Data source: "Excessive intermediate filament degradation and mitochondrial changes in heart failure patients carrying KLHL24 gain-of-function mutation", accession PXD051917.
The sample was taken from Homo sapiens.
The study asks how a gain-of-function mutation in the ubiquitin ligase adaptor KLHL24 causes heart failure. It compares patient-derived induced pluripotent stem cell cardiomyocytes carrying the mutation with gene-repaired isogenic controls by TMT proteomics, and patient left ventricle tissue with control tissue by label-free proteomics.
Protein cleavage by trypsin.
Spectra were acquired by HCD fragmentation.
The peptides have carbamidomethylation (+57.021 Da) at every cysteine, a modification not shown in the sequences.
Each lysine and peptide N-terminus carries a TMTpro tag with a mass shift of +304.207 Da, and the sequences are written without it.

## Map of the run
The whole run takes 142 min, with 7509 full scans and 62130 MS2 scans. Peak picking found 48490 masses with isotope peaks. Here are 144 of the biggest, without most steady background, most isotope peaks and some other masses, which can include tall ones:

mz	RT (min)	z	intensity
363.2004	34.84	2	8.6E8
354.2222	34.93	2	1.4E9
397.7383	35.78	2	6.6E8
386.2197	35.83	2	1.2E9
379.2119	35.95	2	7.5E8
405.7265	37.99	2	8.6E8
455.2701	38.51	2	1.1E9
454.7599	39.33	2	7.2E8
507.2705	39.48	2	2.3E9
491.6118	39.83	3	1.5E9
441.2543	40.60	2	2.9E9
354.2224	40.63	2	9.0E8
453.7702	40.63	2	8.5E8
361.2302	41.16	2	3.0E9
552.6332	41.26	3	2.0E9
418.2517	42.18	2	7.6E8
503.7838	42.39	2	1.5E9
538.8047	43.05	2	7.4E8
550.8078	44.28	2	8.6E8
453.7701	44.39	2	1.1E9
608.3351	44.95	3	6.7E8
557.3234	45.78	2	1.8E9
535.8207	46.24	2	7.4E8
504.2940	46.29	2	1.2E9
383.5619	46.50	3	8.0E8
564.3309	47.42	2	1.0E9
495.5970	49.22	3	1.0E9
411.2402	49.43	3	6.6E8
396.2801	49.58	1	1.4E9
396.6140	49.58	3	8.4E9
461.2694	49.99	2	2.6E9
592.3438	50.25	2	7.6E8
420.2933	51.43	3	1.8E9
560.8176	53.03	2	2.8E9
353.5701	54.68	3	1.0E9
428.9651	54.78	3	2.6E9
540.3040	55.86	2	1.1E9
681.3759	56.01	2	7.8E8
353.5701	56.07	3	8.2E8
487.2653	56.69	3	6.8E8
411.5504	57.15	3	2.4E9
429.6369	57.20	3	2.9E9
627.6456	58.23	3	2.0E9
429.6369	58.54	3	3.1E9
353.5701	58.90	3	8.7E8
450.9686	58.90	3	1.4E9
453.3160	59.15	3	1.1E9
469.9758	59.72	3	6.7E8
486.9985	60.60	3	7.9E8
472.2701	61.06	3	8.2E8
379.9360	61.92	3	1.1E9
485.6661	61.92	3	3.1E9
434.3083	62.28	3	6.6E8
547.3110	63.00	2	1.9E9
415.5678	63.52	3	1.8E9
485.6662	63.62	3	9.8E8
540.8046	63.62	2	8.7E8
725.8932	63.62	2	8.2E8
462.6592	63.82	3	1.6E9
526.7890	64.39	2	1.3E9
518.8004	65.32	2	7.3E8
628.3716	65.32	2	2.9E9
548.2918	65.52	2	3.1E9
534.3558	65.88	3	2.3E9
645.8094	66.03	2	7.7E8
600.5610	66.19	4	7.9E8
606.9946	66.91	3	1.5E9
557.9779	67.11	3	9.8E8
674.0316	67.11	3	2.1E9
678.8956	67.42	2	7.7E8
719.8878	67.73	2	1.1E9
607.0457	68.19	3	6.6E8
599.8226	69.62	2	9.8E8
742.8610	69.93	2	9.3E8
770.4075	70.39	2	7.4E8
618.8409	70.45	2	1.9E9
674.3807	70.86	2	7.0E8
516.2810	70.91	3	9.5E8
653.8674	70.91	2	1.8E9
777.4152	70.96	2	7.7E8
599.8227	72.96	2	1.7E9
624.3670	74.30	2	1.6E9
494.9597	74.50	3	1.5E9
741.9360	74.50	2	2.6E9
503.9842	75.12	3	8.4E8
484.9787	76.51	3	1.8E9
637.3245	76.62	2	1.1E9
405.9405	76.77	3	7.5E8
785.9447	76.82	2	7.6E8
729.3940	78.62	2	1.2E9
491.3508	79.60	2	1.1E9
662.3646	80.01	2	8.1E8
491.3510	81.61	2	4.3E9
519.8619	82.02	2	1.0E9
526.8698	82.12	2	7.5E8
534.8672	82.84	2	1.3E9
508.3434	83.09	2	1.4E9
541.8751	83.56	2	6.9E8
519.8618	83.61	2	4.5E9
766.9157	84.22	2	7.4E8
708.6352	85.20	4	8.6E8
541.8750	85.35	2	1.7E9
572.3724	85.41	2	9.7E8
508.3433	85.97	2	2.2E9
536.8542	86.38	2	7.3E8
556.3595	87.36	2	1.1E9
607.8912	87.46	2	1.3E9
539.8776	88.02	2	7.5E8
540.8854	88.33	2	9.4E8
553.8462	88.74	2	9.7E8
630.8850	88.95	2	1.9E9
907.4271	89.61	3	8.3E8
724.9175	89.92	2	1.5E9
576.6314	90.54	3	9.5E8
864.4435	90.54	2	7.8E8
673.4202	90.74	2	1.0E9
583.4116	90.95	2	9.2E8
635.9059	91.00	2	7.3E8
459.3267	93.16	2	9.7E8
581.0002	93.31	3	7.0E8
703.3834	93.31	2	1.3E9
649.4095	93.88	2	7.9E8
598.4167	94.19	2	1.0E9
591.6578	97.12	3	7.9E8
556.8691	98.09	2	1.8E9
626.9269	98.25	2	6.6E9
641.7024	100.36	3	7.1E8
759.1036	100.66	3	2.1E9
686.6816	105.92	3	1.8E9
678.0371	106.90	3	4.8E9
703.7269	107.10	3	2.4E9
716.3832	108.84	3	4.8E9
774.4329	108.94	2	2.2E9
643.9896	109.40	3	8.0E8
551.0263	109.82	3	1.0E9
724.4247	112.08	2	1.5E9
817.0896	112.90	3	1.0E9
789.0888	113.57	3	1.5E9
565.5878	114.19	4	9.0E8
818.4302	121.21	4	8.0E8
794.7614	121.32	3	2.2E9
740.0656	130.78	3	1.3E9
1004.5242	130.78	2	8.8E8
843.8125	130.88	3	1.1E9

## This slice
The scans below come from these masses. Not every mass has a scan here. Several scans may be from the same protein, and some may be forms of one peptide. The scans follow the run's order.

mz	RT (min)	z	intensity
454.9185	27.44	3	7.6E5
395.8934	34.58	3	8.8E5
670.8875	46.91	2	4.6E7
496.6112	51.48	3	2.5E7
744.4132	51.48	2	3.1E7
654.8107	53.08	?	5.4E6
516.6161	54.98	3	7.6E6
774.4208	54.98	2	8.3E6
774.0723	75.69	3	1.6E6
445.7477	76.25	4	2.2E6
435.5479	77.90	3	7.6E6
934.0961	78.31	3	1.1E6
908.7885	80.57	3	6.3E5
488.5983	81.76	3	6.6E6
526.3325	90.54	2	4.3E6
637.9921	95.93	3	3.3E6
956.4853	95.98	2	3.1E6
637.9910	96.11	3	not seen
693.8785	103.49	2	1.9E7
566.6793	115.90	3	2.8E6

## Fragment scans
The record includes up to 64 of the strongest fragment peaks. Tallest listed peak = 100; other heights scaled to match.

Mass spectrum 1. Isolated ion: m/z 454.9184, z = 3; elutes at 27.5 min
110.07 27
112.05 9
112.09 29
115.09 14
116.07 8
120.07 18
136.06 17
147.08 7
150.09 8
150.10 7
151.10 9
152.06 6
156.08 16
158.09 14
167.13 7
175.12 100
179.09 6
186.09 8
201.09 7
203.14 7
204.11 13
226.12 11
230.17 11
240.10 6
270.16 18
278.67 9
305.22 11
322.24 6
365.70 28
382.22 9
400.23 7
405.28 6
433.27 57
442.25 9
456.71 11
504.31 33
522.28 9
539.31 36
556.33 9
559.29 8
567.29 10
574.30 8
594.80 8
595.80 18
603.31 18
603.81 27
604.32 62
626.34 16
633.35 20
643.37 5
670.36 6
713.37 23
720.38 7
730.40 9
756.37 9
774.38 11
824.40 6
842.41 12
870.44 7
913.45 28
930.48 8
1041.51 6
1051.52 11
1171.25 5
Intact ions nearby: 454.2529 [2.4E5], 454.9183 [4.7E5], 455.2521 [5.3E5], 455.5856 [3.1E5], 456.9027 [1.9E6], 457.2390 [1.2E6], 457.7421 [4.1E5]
Assignments: y1 +R (175.12) | y4 +PQR (556.33) | y4(2+) (278.67) | y5 +S (643.37) | y6 +S (730.40) | y6(2+) (365.70) | y8 +AE (930.48) | b1 +Q (433.27) | b2 +A (504.31) | b3 +E (633.35) | b4 +S (720.38) | y1-NH3 (158.09) | y3-NH3 (442.25) | y4-NH3 (539.31) | y4-NH3(2+) (270.16) | y5-NH3 (626.34) | y6-NH3 (713.37) | y7-NH3 (842.41) | y8-NH3 (913.45) | a1 (405.28) | int(AE) (201.09) | int(PQ) (226.12) | int(PQR) (382.22) | immonium R-NH3 (112.09) | whole tag (305.22)
Sequence: QAESSPQRR
Est. probability: 99%
From: Alpha-mannosidase 2C1 (MAN2C1, Q9NTJ4)

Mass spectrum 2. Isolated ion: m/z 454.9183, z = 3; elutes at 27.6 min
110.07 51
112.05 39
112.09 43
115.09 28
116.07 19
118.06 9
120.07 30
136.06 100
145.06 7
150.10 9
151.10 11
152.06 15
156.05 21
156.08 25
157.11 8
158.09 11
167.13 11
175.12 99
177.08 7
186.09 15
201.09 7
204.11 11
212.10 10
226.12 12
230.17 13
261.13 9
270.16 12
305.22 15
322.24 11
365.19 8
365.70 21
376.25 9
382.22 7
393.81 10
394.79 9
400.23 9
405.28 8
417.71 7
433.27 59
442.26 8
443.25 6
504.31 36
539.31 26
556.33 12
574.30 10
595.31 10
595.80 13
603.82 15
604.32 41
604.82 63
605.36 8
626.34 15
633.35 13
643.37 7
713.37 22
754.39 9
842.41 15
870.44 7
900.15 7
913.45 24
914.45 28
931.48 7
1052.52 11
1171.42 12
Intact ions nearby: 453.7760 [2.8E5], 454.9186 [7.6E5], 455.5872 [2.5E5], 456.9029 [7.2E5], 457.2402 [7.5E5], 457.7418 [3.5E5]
The same precursor as scan 1 and at about the same time. The peaks in common include scan 1's b1, b2, b3, y1, y4, y5 and y6(2+).
Assignments: y1 +R (175.12) | y4 +PQR (556.33) | y5 +S (643.37) | y6(2+) +S (365.70) | b1 +Q (433.27) | b2 +A (504.31) | b3 +E (633.35) | y1-H2O (157.11) | y1-NH3 (158.09) | y3-NH3 (442.26) | y4-NH3 (539.31) | y4-NH3(2+) (270.16) | y5-NH3 (626.34) | y6-NH3 (713.37) | y7-NH3 (842.41) | y8-NH3 (913.45) | a1 (405.28) | a3 (605.36) | int(PQR) (382.22) | immonium R-NH3 (112.09) | whole tag (305.22)
Sequence: QAESSPQRR
Est. probability: 99%
From: Alpha-mannosidase 2C1 (MAN2C1, Q9NTJ4)

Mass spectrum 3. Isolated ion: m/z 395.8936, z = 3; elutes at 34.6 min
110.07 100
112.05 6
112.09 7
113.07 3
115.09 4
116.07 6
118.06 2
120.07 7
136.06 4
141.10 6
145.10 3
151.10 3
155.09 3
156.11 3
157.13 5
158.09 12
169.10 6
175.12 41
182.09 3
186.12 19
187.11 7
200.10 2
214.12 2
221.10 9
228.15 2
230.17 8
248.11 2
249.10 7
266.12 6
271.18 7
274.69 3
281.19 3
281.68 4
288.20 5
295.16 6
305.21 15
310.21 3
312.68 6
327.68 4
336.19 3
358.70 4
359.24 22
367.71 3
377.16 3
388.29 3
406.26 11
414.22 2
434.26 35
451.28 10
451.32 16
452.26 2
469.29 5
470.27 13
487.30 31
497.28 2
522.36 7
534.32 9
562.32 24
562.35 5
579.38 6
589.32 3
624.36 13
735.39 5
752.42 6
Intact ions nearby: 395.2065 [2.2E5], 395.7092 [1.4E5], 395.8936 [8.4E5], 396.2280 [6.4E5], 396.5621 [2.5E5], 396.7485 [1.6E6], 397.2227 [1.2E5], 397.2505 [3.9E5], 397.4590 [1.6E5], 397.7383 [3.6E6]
Assignments: y1 +R (175.12) | y2 +L (288.20) | y3 +A (359.24) | y4 +Q (487.30) | y5 +H (624.36) | y5(2+) (312.68) | y6 +Q (752.42) | b1 +E (434.26) | b2 +Q (562.32) | b4(2+) +HQ (414.22) | y1-NH3 (158.09) | y2-NH3 (271.18) | y4-H2O (469.29) | y4-NH3 (470.27) | y6-NH3 (735.39) | a1 (406.26) | a2 (534.32) | int(QA) (200.10) | int(QH) (266.12) | immonium H (110.07) | immonium R-NH3 (112.09) | whole tag (305.21)
Sequence: EQHQALR
Est. probability: 99%
From: Syntaxin-binding protein 4 (STXBP4, Q6ZWJ1)

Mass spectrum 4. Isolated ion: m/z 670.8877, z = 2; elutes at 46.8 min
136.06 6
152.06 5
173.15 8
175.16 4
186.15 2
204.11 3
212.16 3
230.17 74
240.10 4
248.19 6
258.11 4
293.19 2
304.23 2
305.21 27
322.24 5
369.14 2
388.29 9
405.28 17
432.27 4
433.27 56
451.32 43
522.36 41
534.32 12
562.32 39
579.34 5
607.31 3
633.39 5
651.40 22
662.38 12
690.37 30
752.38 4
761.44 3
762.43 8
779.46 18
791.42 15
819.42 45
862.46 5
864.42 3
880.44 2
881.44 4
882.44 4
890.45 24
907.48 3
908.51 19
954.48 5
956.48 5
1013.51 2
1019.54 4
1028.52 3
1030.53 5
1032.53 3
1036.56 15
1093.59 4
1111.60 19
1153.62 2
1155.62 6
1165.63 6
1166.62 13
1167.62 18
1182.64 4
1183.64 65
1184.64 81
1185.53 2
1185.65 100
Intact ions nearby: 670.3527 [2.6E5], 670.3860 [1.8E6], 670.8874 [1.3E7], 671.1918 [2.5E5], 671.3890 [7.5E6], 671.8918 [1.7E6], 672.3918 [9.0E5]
Assignments: y1 +K (451.32) | y2 +A (522.36) | y3 +E (651.40) | y4 +Q (779.46) | y5 +E (908.51) | b2 +AG (433.27) | b3 +E (562.32) | b4 +Q (690.37) | b5 +E (819.42) | b6 +A (890.45) | y3-H2O (633.39) | y4-H2O (761.44) | y4-NH3 (762.43) | a2 (405.28) | a3 (534.32) | a5 (791.42) | a6 (862.46) | parent-NH3(2+) (662.38) | int(EQ-H2O) (240.10) | int(EQ) (258.11) | whole tag (305.21)
Sequence: AGEQEAK
Est. probability: 70%
Alternatives: AGEEQAK 5%

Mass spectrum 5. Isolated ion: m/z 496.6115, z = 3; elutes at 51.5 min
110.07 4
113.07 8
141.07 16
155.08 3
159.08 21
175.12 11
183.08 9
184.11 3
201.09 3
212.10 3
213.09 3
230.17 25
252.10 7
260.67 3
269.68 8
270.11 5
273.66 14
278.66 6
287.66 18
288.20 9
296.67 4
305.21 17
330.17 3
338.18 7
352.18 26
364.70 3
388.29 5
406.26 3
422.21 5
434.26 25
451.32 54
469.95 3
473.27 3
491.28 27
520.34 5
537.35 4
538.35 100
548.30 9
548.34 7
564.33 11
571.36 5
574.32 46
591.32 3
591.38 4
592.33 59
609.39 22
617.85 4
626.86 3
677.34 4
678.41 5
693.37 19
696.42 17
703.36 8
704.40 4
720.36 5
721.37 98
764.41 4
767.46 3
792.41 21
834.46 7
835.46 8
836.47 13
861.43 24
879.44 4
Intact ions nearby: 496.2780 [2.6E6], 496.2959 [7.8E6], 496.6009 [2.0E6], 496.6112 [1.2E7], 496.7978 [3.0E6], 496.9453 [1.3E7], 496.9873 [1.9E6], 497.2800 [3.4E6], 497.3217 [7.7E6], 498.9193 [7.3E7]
Assignments: y1 +K (451.32) | y2 +S (538.35) | y2(2+) (269.68) | y3 +A (609.39) | y4 +S (696.42) | y5 +A (767.46) | b1 +E (434.26) | b2 +G (491.28) | b3 +T (592.33) | b4 +E (721.37) | b5 +A (792.41) | b6 +S (879.44) | y2-H2O (520.34) | y2-H2O(2+) (260.67) | y3-H2O (591.38) | y4-H2O (678.41) | b2-H2O (473.27) | b3-H2O (574.32) | b4-H2O (703.36) | b6-H2O (861.43) | a1 (406.26) | a3 (564.33) | a4 (693.37) | a5 (764.41) | int(GT-H2O) (141.07) | int(GT) (159.08) | int(EA-H2O) (183.08) | int(EA) (201.09) | whole tag (305.21)
Sequence: EGTEASASK
Est. probability: 99%
From: Signal peptide peptidase (HM13, Q8TCT9)

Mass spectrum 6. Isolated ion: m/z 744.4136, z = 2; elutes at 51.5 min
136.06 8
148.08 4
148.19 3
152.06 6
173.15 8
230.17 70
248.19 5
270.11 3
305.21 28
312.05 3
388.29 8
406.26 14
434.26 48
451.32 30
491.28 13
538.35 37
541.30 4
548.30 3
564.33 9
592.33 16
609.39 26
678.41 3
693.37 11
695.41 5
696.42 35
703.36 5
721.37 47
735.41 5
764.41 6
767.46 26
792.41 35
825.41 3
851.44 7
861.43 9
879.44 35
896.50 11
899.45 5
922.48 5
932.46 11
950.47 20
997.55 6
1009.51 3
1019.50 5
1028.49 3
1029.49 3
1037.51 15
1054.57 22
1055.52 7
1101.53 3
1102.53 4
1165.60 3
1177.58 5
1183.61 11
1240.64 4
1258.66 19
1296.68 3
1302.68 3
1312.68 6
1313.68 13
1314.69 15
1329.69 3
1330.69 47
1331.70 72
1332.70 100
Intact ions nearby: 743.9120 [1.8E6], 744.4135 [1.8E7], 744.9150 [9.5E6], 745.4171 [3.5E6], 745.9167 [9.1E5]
Same neutral mass as scan 5, in a different charge state and at about the same time. The peaks in common include that scan's b4, b5, b6, y1, y2, y3, y4 and y5.
Assignments: y1 +K (451.32) | y2 +S (538.35) | y3 +A (609.39) | y4 +S (696.42) | y5 +A (767.46) | y6 +E (896.50) | y7 +T (997.55) | y8 +G (1054.57) | b1 +E (434.26) | b2 +G (491.28) | b3 +T (592.33) | b4 +E (721.37) | b5 +A (792.41) | b6 +S (879.44) | b7 +A (950.47) | b8 +S (1037.51) | y4-H2O (678.41) | b4-H2O (703.36) | b6-H2O (861.43) | b7-H2O (932.46) | b8-H2O (1019.50) | a1 (406.26) | a3 (564.33) | a4 (693.37) | a5 (764.41) | a6 (851.44) | a7 (922.48) | a8 (1009.51) | parent-H2O(2+) (735.41) | whole tag (305.21)
Sequence: EGTEASASK
Est. probability: 99%
From: Signal peptide peptidase (HM13, Q8TCT9)

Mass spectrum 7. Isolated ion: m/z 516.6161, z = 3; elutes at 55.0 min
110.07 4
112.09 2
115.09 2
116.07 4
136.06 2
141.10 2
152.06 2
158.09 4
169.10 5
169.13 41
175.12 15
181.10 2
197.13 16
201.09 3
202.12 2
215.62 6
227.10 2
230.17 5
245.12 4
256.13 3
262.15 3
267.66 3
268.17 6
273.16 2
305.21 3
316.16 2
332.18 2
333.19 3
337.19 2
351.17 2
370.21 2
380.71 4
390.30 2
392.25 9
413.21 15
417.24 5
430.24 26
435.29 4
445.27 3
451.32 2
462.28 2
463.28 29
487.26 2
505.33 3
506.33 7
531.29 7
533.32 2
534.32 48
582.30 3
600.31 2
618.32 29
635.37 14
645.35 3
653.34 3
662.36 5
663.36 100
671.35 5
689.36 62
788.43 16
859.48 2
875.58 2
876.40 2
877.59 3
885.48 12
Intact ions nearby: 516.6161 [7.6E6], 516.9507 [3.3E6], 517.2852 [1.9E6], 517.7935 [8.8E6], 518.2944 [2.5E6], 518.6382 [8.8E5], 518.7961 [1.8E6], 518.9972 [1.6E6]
Assignments: y1 +R (175.12) | y2 +S (262.15) | y3 +A (333.19) | y4 +P (430.24) | y4(2+) (215.62) | y5 +T (531.29) | y6 +S (618.32) | y7 +A (689.36) | y8 +V (788.43) | y9 +P (885.48) | b1 +S (392.25) | b2 +A (463.28) | b3 +A (534.32) | b4 +E (663.36) | b6 +PV (859.48) | y1-NH3 (158.09) | y2-NH3 (245.12) | y3-NH3 (316.16) | y4-NH3 (413.21) | y6-H2O (600.31) | y7-H2O (671.35) | b2-H2O (445.27) | b4-H2O (645.35) | a2 (435.29) | a3 (506.33) | a4 (635.37) | int(PA-CO) (141.10) | int(PA) (169.10) | int(PV-CO) (169.13) | int(PV) (197.13) | int(AE) (201.09) | int(EP) (227.10) | int(PAS) (256.13) | int(PVA) (268.17) | immonium R-NH3 (112.09) | whole tag (305.21)
Sequence: SAAEPVASTPASR
Est. probability: 99%
From: Casein kinase I isoform epsilon (CSNK1E, P49674)

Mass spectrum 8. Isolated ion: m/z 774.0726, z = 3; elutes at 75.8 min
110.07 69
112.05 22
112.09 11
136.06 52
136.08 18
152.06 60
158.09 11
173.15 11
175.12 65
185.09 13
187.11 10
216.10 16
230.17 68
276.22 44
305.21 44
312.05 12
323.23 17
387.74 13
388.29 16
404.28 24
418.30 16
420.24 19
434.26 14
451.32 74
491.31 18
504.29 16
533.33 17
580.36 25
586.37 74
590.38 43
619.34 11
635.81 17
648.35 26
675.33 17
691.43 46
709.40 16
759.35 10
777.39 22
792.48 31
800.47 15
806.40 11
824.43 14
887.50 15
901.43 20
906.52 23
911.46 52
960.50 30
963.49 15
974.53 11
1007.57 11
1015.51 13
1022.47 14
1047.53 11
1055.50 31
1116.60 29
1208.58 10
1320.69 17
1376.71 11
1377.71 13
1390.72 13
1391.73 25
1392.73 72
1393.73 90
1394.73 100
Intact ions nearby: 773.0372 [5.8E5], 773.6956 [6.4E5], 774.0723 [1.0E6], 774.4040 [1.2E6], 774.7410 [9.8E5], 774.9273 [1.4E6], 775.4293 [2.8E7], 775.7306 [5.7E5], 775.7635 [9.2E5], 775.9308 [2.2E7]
Assignments: y1 +K (451.32) | y2 +E (580.36) | y3 +E (709.40) | y4 +D (824.43) | y5 +S (911.46) | b1 +V (404.28) | b2 +S (491.31) | b3 +V (590.38) | b4 +T (691.43) | b5 +T (792.48) | b6 +N (906.52) | b7 +T (1007.57) | b11-H2O (1391.73) | b11-NH3 (1392.73) | whole tag (305.21) | b11-NH3+i (1393.73) | b11-NH3+2i (1394.73)
Sequence: VSVTTNTTDSVSDEEK
Est. probability: 99%
From: Dual E2 ubiquitin-conjugating enzyme/E3 ubiquitin-protein ligase BIRC6 (BIRC6, Q9NR09)

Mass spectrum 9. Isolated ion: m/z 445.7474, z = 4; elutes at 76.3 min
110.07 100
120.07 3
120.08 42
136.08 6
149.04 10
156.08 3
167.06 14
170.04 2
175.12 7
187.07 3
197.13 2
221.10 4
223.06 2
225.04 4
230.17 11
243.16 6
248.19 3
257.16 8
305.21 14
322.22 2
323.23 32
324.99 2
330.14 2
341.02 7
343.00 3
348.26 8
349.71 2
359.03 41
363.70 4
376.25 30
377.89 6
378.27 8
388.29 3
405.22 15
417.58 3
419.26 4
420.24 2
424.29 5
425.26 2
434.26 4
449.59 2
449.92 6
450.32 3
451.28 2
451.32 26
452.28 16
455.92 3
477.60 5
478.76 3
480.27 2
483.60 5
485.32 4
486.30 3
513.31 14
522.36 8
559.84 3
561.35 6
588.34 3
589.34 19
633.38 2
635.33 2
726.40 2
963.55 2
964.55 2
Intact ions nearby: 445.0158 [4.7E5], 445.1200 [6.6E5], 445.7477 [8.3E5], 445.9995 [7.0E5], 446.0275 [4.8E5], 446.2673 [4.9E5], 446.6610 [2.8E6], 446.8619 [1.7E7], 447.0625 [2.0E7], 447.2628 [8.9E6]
Assignments: nothing assigned
Sequence: no confident match

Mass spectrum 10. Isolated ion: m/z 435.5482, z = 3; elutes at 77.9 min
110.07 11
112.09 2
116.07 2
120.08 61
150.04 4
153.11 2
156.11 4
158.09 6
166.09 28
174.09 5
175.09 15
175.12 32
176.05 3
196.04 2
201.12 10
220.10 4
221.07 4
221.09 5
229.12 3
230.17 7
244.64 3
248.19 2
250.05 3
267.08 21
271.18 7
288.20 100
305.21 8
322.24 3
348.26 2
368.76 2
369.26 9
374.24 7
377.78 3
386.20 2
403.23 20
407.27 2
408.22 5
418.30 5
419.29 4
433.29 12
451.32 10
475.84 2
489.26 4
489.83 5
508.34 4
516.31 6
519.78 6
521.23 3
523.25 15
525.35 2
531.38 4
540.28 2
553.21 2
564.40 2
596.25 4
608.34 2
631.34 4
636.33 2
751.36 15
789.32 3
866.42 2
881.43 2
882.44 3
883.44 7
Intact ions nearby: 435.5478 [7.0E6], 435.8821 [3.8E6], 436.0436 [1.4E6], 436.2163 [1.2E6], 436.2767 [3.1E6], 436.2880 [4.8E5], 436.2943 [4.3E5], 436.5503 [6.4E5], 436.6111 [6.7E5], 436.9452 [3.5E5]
Assignments: nothing assigned
Sequence: no reliable match

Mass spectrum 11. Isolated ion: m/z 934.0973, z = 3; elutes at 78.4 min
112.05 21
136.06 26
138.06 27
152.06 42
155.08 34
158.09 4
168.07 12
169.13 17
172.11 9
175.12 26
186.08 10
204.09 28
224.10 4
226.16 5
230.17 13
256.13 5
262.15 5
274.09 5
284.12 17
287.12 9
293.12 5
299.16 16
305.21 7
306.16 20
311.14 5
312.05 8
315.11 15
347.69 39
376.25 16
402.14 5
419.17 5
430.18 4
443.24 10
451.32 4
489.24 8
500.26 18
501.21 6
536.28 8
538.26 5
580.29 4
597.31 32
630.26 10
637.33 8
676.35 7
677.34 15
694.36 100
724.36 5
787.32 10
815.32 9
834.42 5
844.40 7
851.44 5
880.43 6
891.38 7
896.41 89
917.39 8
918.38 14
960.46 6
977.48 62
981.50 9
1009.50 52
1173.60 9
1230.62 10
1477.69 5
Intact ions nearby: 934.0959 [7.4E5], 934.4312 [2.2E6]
Assignments: y1 +R (175.12) | y4 +PGN (443.24) | y5 +G (500.26) | y6 +P (597.31) | y6(2+) (299.16) | y7 +P (694.36) | y7(2+) (347.69) | y9 +GE (880.43) | y10 +P (977.48) | y10(2+) (489.24) | y12 +PV (1173.60) | y13 +G (1230.62) | y15 +SC (1477.69) | b1 +A (376.25) | b2 +C (536.28) | b3 +T (637.33) | b4 +S (724.36) | b6 +GD (896.41) | b7 +L (1009.50) | y1-NH3 (158.09) | y6-NH3 (580.29) | y7-NH3 (677.34) | y10-NH3 (960.46) | a7 (981.50) | int(PG) (155.08) | int(PGE) (284.12) | int(PGC) (315.11) | int(PGCS) (402.14) | whole tag (305.21)
Sequence: ACTSGDLPGCSCGPVPGEPPGPGNR
Est. probability: 99%
From: Protein Wnt-11 (WNT11, O96014)

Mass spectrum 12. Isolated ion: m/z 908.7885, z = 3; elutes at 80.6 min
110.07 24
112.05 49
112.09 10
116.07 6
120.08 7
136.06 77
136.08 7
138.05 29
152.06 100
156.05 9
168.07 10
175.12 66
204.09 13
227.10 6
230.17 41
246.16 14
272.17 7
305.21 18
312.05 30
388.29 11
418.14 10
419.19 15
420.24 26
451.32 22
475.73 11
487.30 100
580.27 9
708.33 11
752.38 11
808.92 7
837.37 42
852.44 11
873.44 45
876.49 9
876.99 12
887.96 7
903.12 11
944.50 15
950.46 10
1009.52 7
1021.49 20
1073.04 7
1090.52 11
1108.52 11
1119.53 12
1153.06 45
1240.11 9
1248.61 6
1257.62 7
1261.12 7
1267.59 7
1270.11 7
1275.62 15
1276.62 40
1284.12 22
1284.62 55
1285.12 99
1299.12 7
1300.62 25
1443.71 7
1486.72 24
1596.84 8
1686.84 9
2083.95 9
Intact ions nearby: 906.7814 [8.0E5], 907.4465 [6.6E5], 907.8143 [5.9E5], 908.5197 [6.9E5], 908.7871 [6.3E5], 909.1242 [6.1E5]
Assignments: y1 +R (175.12) | y2 +A (246.16) | y4 +LQ (487.30) | y8 (873.44) | y15(2+) (752.38) | y16(2+) +I (808.92) | y17(2+) +S (852.44) | y18(2+) +A (887.96) | y19(2+) +L (944.50) | y21(2+) +QE (1073.04) | y22(2+) +C (1153.06) | b1 +D (420.24) | b2 +C (580.27) | b3 +Q (708.33) | b4 +E (837.37) | b5 +L (950.46) | b6 +A (1021.49) | b7 +S (1108.52) | b19(2+) (1119.53) | b21(2+) +LQ (1240.11) | b22(2+) +A (1275.62) | y13-NH3 (1300.62) | y15-NH3 (1486.72) | y17-NH3 (1686.84) | b7-H2O (1090.52) | parent-NH3(3+) (903.12) | int(CQE) (418.14) | immonium R-NH3 (112.09) | whole tag (305.21)
Sequence: DCQELASISVGSGSRPSSDLQAR
Est. probability: 99%
From: Msx2-interacting protein (SPEN, Q96T58)

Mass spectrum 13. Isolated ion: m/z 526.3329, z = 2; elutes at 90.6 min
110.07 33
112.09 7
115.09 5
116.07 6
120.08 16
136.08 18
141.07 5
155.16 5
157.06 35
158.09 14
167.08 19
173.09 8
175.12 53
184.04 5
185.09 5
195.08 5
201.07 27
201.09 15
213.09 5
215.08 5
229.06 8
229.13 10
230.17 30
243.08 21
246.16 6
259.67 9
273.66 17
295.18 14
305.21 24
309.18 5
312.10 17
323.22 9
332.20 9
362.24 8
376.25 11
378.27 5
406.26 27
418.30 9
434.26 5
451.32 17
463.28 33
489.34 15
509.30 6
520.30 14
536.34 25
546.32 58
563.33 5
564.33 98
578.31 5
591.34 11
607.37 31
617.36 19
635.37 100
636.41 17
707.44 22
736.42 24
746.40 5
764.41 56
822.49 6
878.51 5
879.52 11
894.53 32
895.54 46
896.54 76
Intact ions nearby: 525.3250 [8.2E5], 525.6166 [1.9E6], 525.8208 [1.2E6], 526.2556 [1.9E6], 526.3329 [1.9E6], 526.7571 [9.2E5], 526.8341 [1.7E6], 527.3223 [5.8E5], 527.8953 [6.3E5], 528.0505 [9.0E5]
Assignments: y1 +R (175.12) | y2 +A (246.16) | y5 +FAV (563.33) | b1 +A (376.25) | b2 +L (489.34) | b3 +F (636.41) | b4 +A (707.44) | y1-NH3 (158.09) | y2-NH3 (229.13) | immonium R-NH3 (112.09) | immonium F (120.08) | whole tag (305.21)
Sequence: ALFAVAR
Est. probability: 90%
From: Fidgetin-like protein 1 (FIGNL1, Q6PIW4) (or a close relative)

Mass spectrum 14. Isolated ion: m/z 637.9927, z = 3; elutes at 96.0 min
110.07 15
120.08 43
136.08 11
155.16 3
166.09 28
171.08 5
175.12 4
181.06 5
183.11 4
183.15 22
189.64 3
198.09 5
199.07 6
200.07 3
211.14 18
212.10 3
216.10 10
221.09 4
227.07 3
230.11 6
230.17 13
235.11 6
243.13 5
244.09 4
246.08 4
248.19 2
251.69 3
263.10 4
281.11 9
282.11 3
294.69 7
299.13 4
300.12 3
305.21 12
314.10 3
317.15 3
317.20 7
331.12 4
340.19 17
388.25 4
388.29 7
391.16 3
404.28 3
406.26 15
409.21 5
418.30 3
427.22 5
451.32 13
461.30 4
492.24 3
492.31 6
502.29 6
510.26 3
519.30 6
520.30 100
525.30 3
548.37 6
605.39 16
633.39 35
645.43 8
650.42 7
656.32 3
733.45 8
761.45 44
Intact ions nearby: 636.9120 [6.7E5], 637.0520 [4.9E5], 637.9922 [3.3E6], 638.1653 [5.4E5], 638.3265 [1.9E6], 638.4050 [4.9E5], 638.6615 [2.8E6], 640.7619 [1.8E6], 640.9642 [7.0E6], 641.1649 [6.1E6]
Assignments: y1 +F (166.09) | y2 +D (281.11) | b1 +T (406.26) | b2 +N (520.30) | b3 +L (633.39) | b4 +Q (761.45) | y2-H2O (263.10) | y3-H2O (391.16) | b2-H2O (502.29) | a2 (492.31) | a3 (605.39) | a4 (733.45) | int(PL-CO) (183.15) | int(QS-H2O) (198.09) | int(PL) (211.14) | int(TQ-H2O) (212.10) | int(QS) (216.10) | int(TQ) (230.11) | int(LE) (243.13) | int(QD) (244.09) | int(STQ-H2O) (299.13) | int(STQ) (317.15) | int(SQD) (331.12) | int(PLE) (340.19) | int(PLES) (427.22) | int(PLESTQ) (656.32) | immonium F (120.08) | whole tag (305.21)
Sequence: TNLQPLESTQSQDF
Est. probability: 90%
From: DNA replication complex GINS protein PSF2 (GINS2, Q9Y248)

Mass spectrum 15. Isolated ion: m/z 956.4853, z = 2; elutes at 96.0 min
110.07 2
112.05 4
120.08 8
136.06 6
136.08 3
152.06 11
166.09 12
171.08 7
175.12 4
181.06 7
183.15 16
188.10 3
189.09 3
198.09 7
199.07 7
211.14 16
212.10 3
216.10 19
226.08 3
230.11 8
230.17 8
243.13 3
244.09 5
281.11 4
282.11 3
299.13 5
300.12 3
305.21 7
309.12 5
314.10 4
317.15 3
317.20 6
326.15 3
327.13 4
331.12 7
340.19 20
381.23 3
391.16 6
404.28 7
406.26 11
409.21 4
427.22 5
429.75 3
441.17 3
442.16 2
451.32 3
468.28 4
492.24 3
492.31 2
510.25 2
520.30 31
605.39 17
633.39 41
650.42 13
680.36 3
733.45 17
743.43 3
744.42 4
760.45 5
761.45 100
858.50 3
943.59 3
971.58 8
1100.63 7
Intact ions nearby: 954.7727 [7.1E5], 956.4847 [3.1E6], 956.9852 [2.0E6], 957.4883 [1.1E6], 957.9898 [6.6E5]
Same neutral mass as scan 14, at another charge and at about the same time. The peaks in common include scan 14's b1, b2, b3, b4, y1 and y2.
Assignments: y1 +F (166.09) | y2 +D (281.11) | b1 +T (406.26) | b2 +N (520.30) | b3 +L (633.39) | b4 +Q (761.45) | b5 +P (858.50) | b6 +L (971.58) | b7 +E (1100.63) | y3-H2O (391.16) | b4-H2O (743.43) | b4-NH3 (744.42) | a2 (492.31) | a3 (605.39) | a4 (733.45) | a6 (943.59) | int(ST-H2O) (171.08) | int(PL-CO) (183.15) | int(QS-CO) (188.10) | int(ST) (189.09) | int(QS-H2O) (198.09) | int(PL) (211.14) | int(TQ-H2O) (212.10) | int(QS) (216.10) | int(TQ) (230.11) | int(LE) (243.13) | int(QD) (244.09) | int(STQ-H2O) (299.13) | int(STQ) (317.15) | int(SQD) (331.12) | int(PLE) (340.19) | int(PLES) (427.22) | immonium F (120.08) | whole tag (305.21)
Sequence: TNLQPLESTQSQDF
Est. probability: 99%
From: DNA replication complex GINS protein PSF2 (GINS2, Q9Y248)

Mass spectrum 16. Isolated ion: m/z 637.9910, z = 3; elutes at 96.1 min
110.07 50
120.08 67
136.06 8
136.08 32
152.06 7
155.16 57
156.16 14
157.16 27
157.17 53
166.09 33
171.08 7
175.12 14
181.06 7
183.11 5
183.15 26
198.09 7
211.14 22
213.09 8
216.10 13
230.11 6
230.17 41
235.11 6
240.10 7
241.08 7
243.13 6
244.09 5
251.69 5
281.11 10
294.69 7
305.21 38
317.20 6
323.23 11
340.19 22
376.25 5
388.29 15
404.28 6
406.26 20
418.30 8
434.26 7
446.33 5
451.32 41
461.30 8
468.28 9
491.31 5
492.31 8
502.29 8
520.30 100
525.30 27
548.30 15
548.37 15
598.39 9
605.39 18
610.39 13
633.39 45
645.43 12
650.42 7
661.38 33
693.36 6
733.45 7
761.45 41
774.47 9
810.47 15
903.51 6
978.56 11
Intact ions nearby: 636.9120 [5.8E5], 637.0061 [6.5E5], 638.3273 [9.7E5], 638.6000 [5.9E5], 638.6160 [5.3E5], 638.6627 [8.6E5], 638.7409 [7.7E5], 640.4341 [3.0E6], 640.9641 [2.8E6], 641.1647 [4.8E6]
Same neutral mass as scan 15, in a different charge state and at about the same time. Shared peaks include that scan's b1, b2, b3, b4, y1 and y2.
Assignments: y1 +F (166.09) | y2 +D (281.11) | b1 +T (406.26) | b2 +N (520.30) | b3 +L (633.39) | b4 +Q (761.45) | b2-H2O (502.29) | a2 (492.31) | a3 (605.39) | a4 (733.45) | int(PLE) (340.19) | immonium F (120.08) | whole tag (305.21)
Sequence: TNLQPLESTQSQDF
Est. probability: 90%
From: DNA replication complex GINS protein PSF2 (GINS2, Q9Y248)

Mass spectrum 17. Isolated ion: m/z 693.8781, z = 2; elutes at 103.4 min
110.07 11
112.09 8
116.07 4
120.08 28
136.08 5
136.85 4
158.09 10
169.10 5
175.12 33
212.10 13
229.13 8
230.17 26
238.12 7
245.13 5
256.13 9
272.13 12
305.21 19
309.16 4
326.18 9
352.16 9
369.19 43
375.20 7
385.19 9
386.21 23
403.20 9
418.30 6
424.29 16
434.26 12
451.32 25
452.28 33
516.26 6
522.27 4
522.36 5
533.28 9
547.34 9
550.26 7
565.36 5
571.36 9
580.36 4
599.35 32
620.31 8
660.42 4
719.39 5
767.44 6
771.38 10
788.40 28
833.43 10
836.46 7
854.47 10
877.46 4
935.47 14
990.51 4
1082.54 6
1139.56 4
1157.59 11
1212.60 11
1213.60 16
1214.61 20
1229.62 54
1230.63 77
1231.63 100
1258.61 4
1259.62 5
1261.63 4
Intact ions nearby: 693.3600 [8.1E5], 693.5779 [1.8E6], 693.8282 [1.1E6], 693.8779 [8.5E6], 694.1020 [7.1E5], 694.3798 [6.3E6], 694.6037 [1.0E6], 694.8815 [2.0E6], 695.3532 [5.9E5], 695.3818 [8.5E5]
Assignments: y1 +R (175.12) | y3 +PN (386.21) | y4 +F (533.28) | y5 +S (620.31) | y7 +PA (788.40) | y8 +F (935.47) | b1 +F (452.28) | b2 +F (599.35) | b4 +PA (767.44) | b5 +S (854.47) | y1-NH3 (158.09) | y2-NH3 (272.13) | y3-NH3 (369.19) | y4-NH3 (516.26) | y7-NH3 (771.38) | b5-H2O (836.46) | a1 (424.29) | a2 (571.36) | int(PAS-H2O) (238.12) | int(PAS) (256.13) | int(FPAS) (403.20) | immonium R-NH3 (112.09) | immonium F (120.08) | whole tag (305.21)
Sequence: FFPASFPNR
Est. probability: 99%
From: Signal peptide peptidase (HM13, Q8TCT9)

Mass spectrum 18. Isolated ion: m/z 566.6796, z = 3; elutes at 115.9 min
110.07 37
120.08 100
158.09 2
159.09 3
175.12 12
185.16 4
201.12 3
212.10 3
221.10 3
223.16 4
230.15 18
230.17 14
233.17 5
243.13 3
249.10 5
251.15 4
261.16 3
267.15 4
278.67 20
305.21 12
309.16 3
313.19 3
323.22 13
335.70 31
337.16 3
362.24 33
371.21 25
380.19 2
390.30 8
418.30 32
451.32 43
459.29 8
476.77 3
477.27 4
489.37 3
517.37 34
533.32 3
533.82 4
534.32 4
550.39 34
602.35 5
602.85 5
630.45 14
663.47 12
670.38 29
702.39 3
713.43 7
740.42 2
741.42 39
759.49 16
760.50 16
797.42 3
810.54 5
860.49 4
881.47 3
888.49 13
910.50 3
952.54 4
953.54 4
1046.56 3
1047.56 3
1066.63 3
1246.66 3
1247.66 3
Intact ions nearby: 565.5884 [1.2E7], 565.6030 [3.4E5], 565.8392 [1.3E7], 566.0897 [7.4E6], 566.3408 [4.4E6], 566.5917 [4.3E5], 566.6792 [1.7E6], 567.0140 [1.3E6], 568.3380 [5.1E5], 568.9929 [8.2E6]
Assignments: y1 +K (451.32) | y2 +V (550.39) | y3 +L (663.47) | y4 +F (810.54) | b1 +G (362.24) | b2 +P (459.29) | b4 +PN (670.38) | b5 +A (741.42) | b6 +F (888.49) | a5 (713.43) | a6 (860.49) | int(PN) (212.10) | int(FL-CO) (233.17) | int(FL) (261.16) | int(PPN) (309.16) | int(PPNA) (380.19) | immonium F (120.08) | whole tag (305.21)
Sequence: GPPNAFFLVK
Est. probability: 99%
From: Transcriptional enhancer factor TEF-5 (TEAD3, Q99594)

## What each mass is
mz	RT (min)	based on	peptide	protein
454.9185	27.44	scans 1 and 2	QAESSPQRR	MAN2C1
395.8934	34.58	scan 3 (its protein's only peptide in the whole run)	EQHQALR	STXBP4 (rests on one peptide)
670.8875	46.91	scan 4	AGEQEAK (uncertain)	-
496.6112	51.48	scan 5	EGTEASASK	HM13
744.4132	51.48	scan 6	EGTEASASK	HM13
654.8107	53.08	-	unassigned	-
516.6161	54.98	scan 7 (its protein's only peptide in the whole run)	SAAEPVASTPASR	CSNK1E (rests on one peptide)
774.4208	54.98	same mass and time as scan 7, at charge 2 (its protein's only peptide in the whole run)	SAAEPVASTPASR	CSNK1E (rests on one peptide)
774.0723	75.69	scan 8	VSVTTNTTDSVSDEEK	BIRC6
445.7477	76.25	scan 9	unassigned	-
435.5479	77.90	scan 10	unassigned	-
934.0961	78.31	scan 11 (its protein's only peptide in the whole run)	ACTSGDLPGCSCGPVPGEPPGPGNR	WNT11 (rests on one peptide)
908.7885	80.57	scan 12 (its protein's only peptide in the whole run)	DCQELASISVGSGSRPSSDLQAR	SPEN (rests on one peptide)
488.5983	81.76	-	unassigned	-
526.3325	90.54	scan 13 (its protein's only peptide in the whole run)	ALFAVAR	FIGNL1 (or a close relative) (rests on one peptide)
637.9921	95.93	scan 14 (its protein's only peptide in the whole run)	TNLQPLESTQSQDF	GINS2 (rests on one peptide)
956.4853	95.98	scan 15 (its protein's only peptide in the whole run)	TNLQPLESTQSQDF	GINS2 (rests on one peptide)
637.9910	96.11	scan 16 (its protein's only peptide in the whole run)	TNLQPLESTQSQDF	GINS2 (rests on one peptide)
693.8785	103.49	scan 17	FFPASFPNR	HM13
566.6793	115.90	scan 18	GPPNAFFLVK	TEAD3

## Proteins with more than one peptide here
- Scans 5, 6 and 17: 2 peptides of Signal peptide peptidase (HM13, Q8TCT9). These scans cover residues 128-136 and 362-370 of its 377 residues.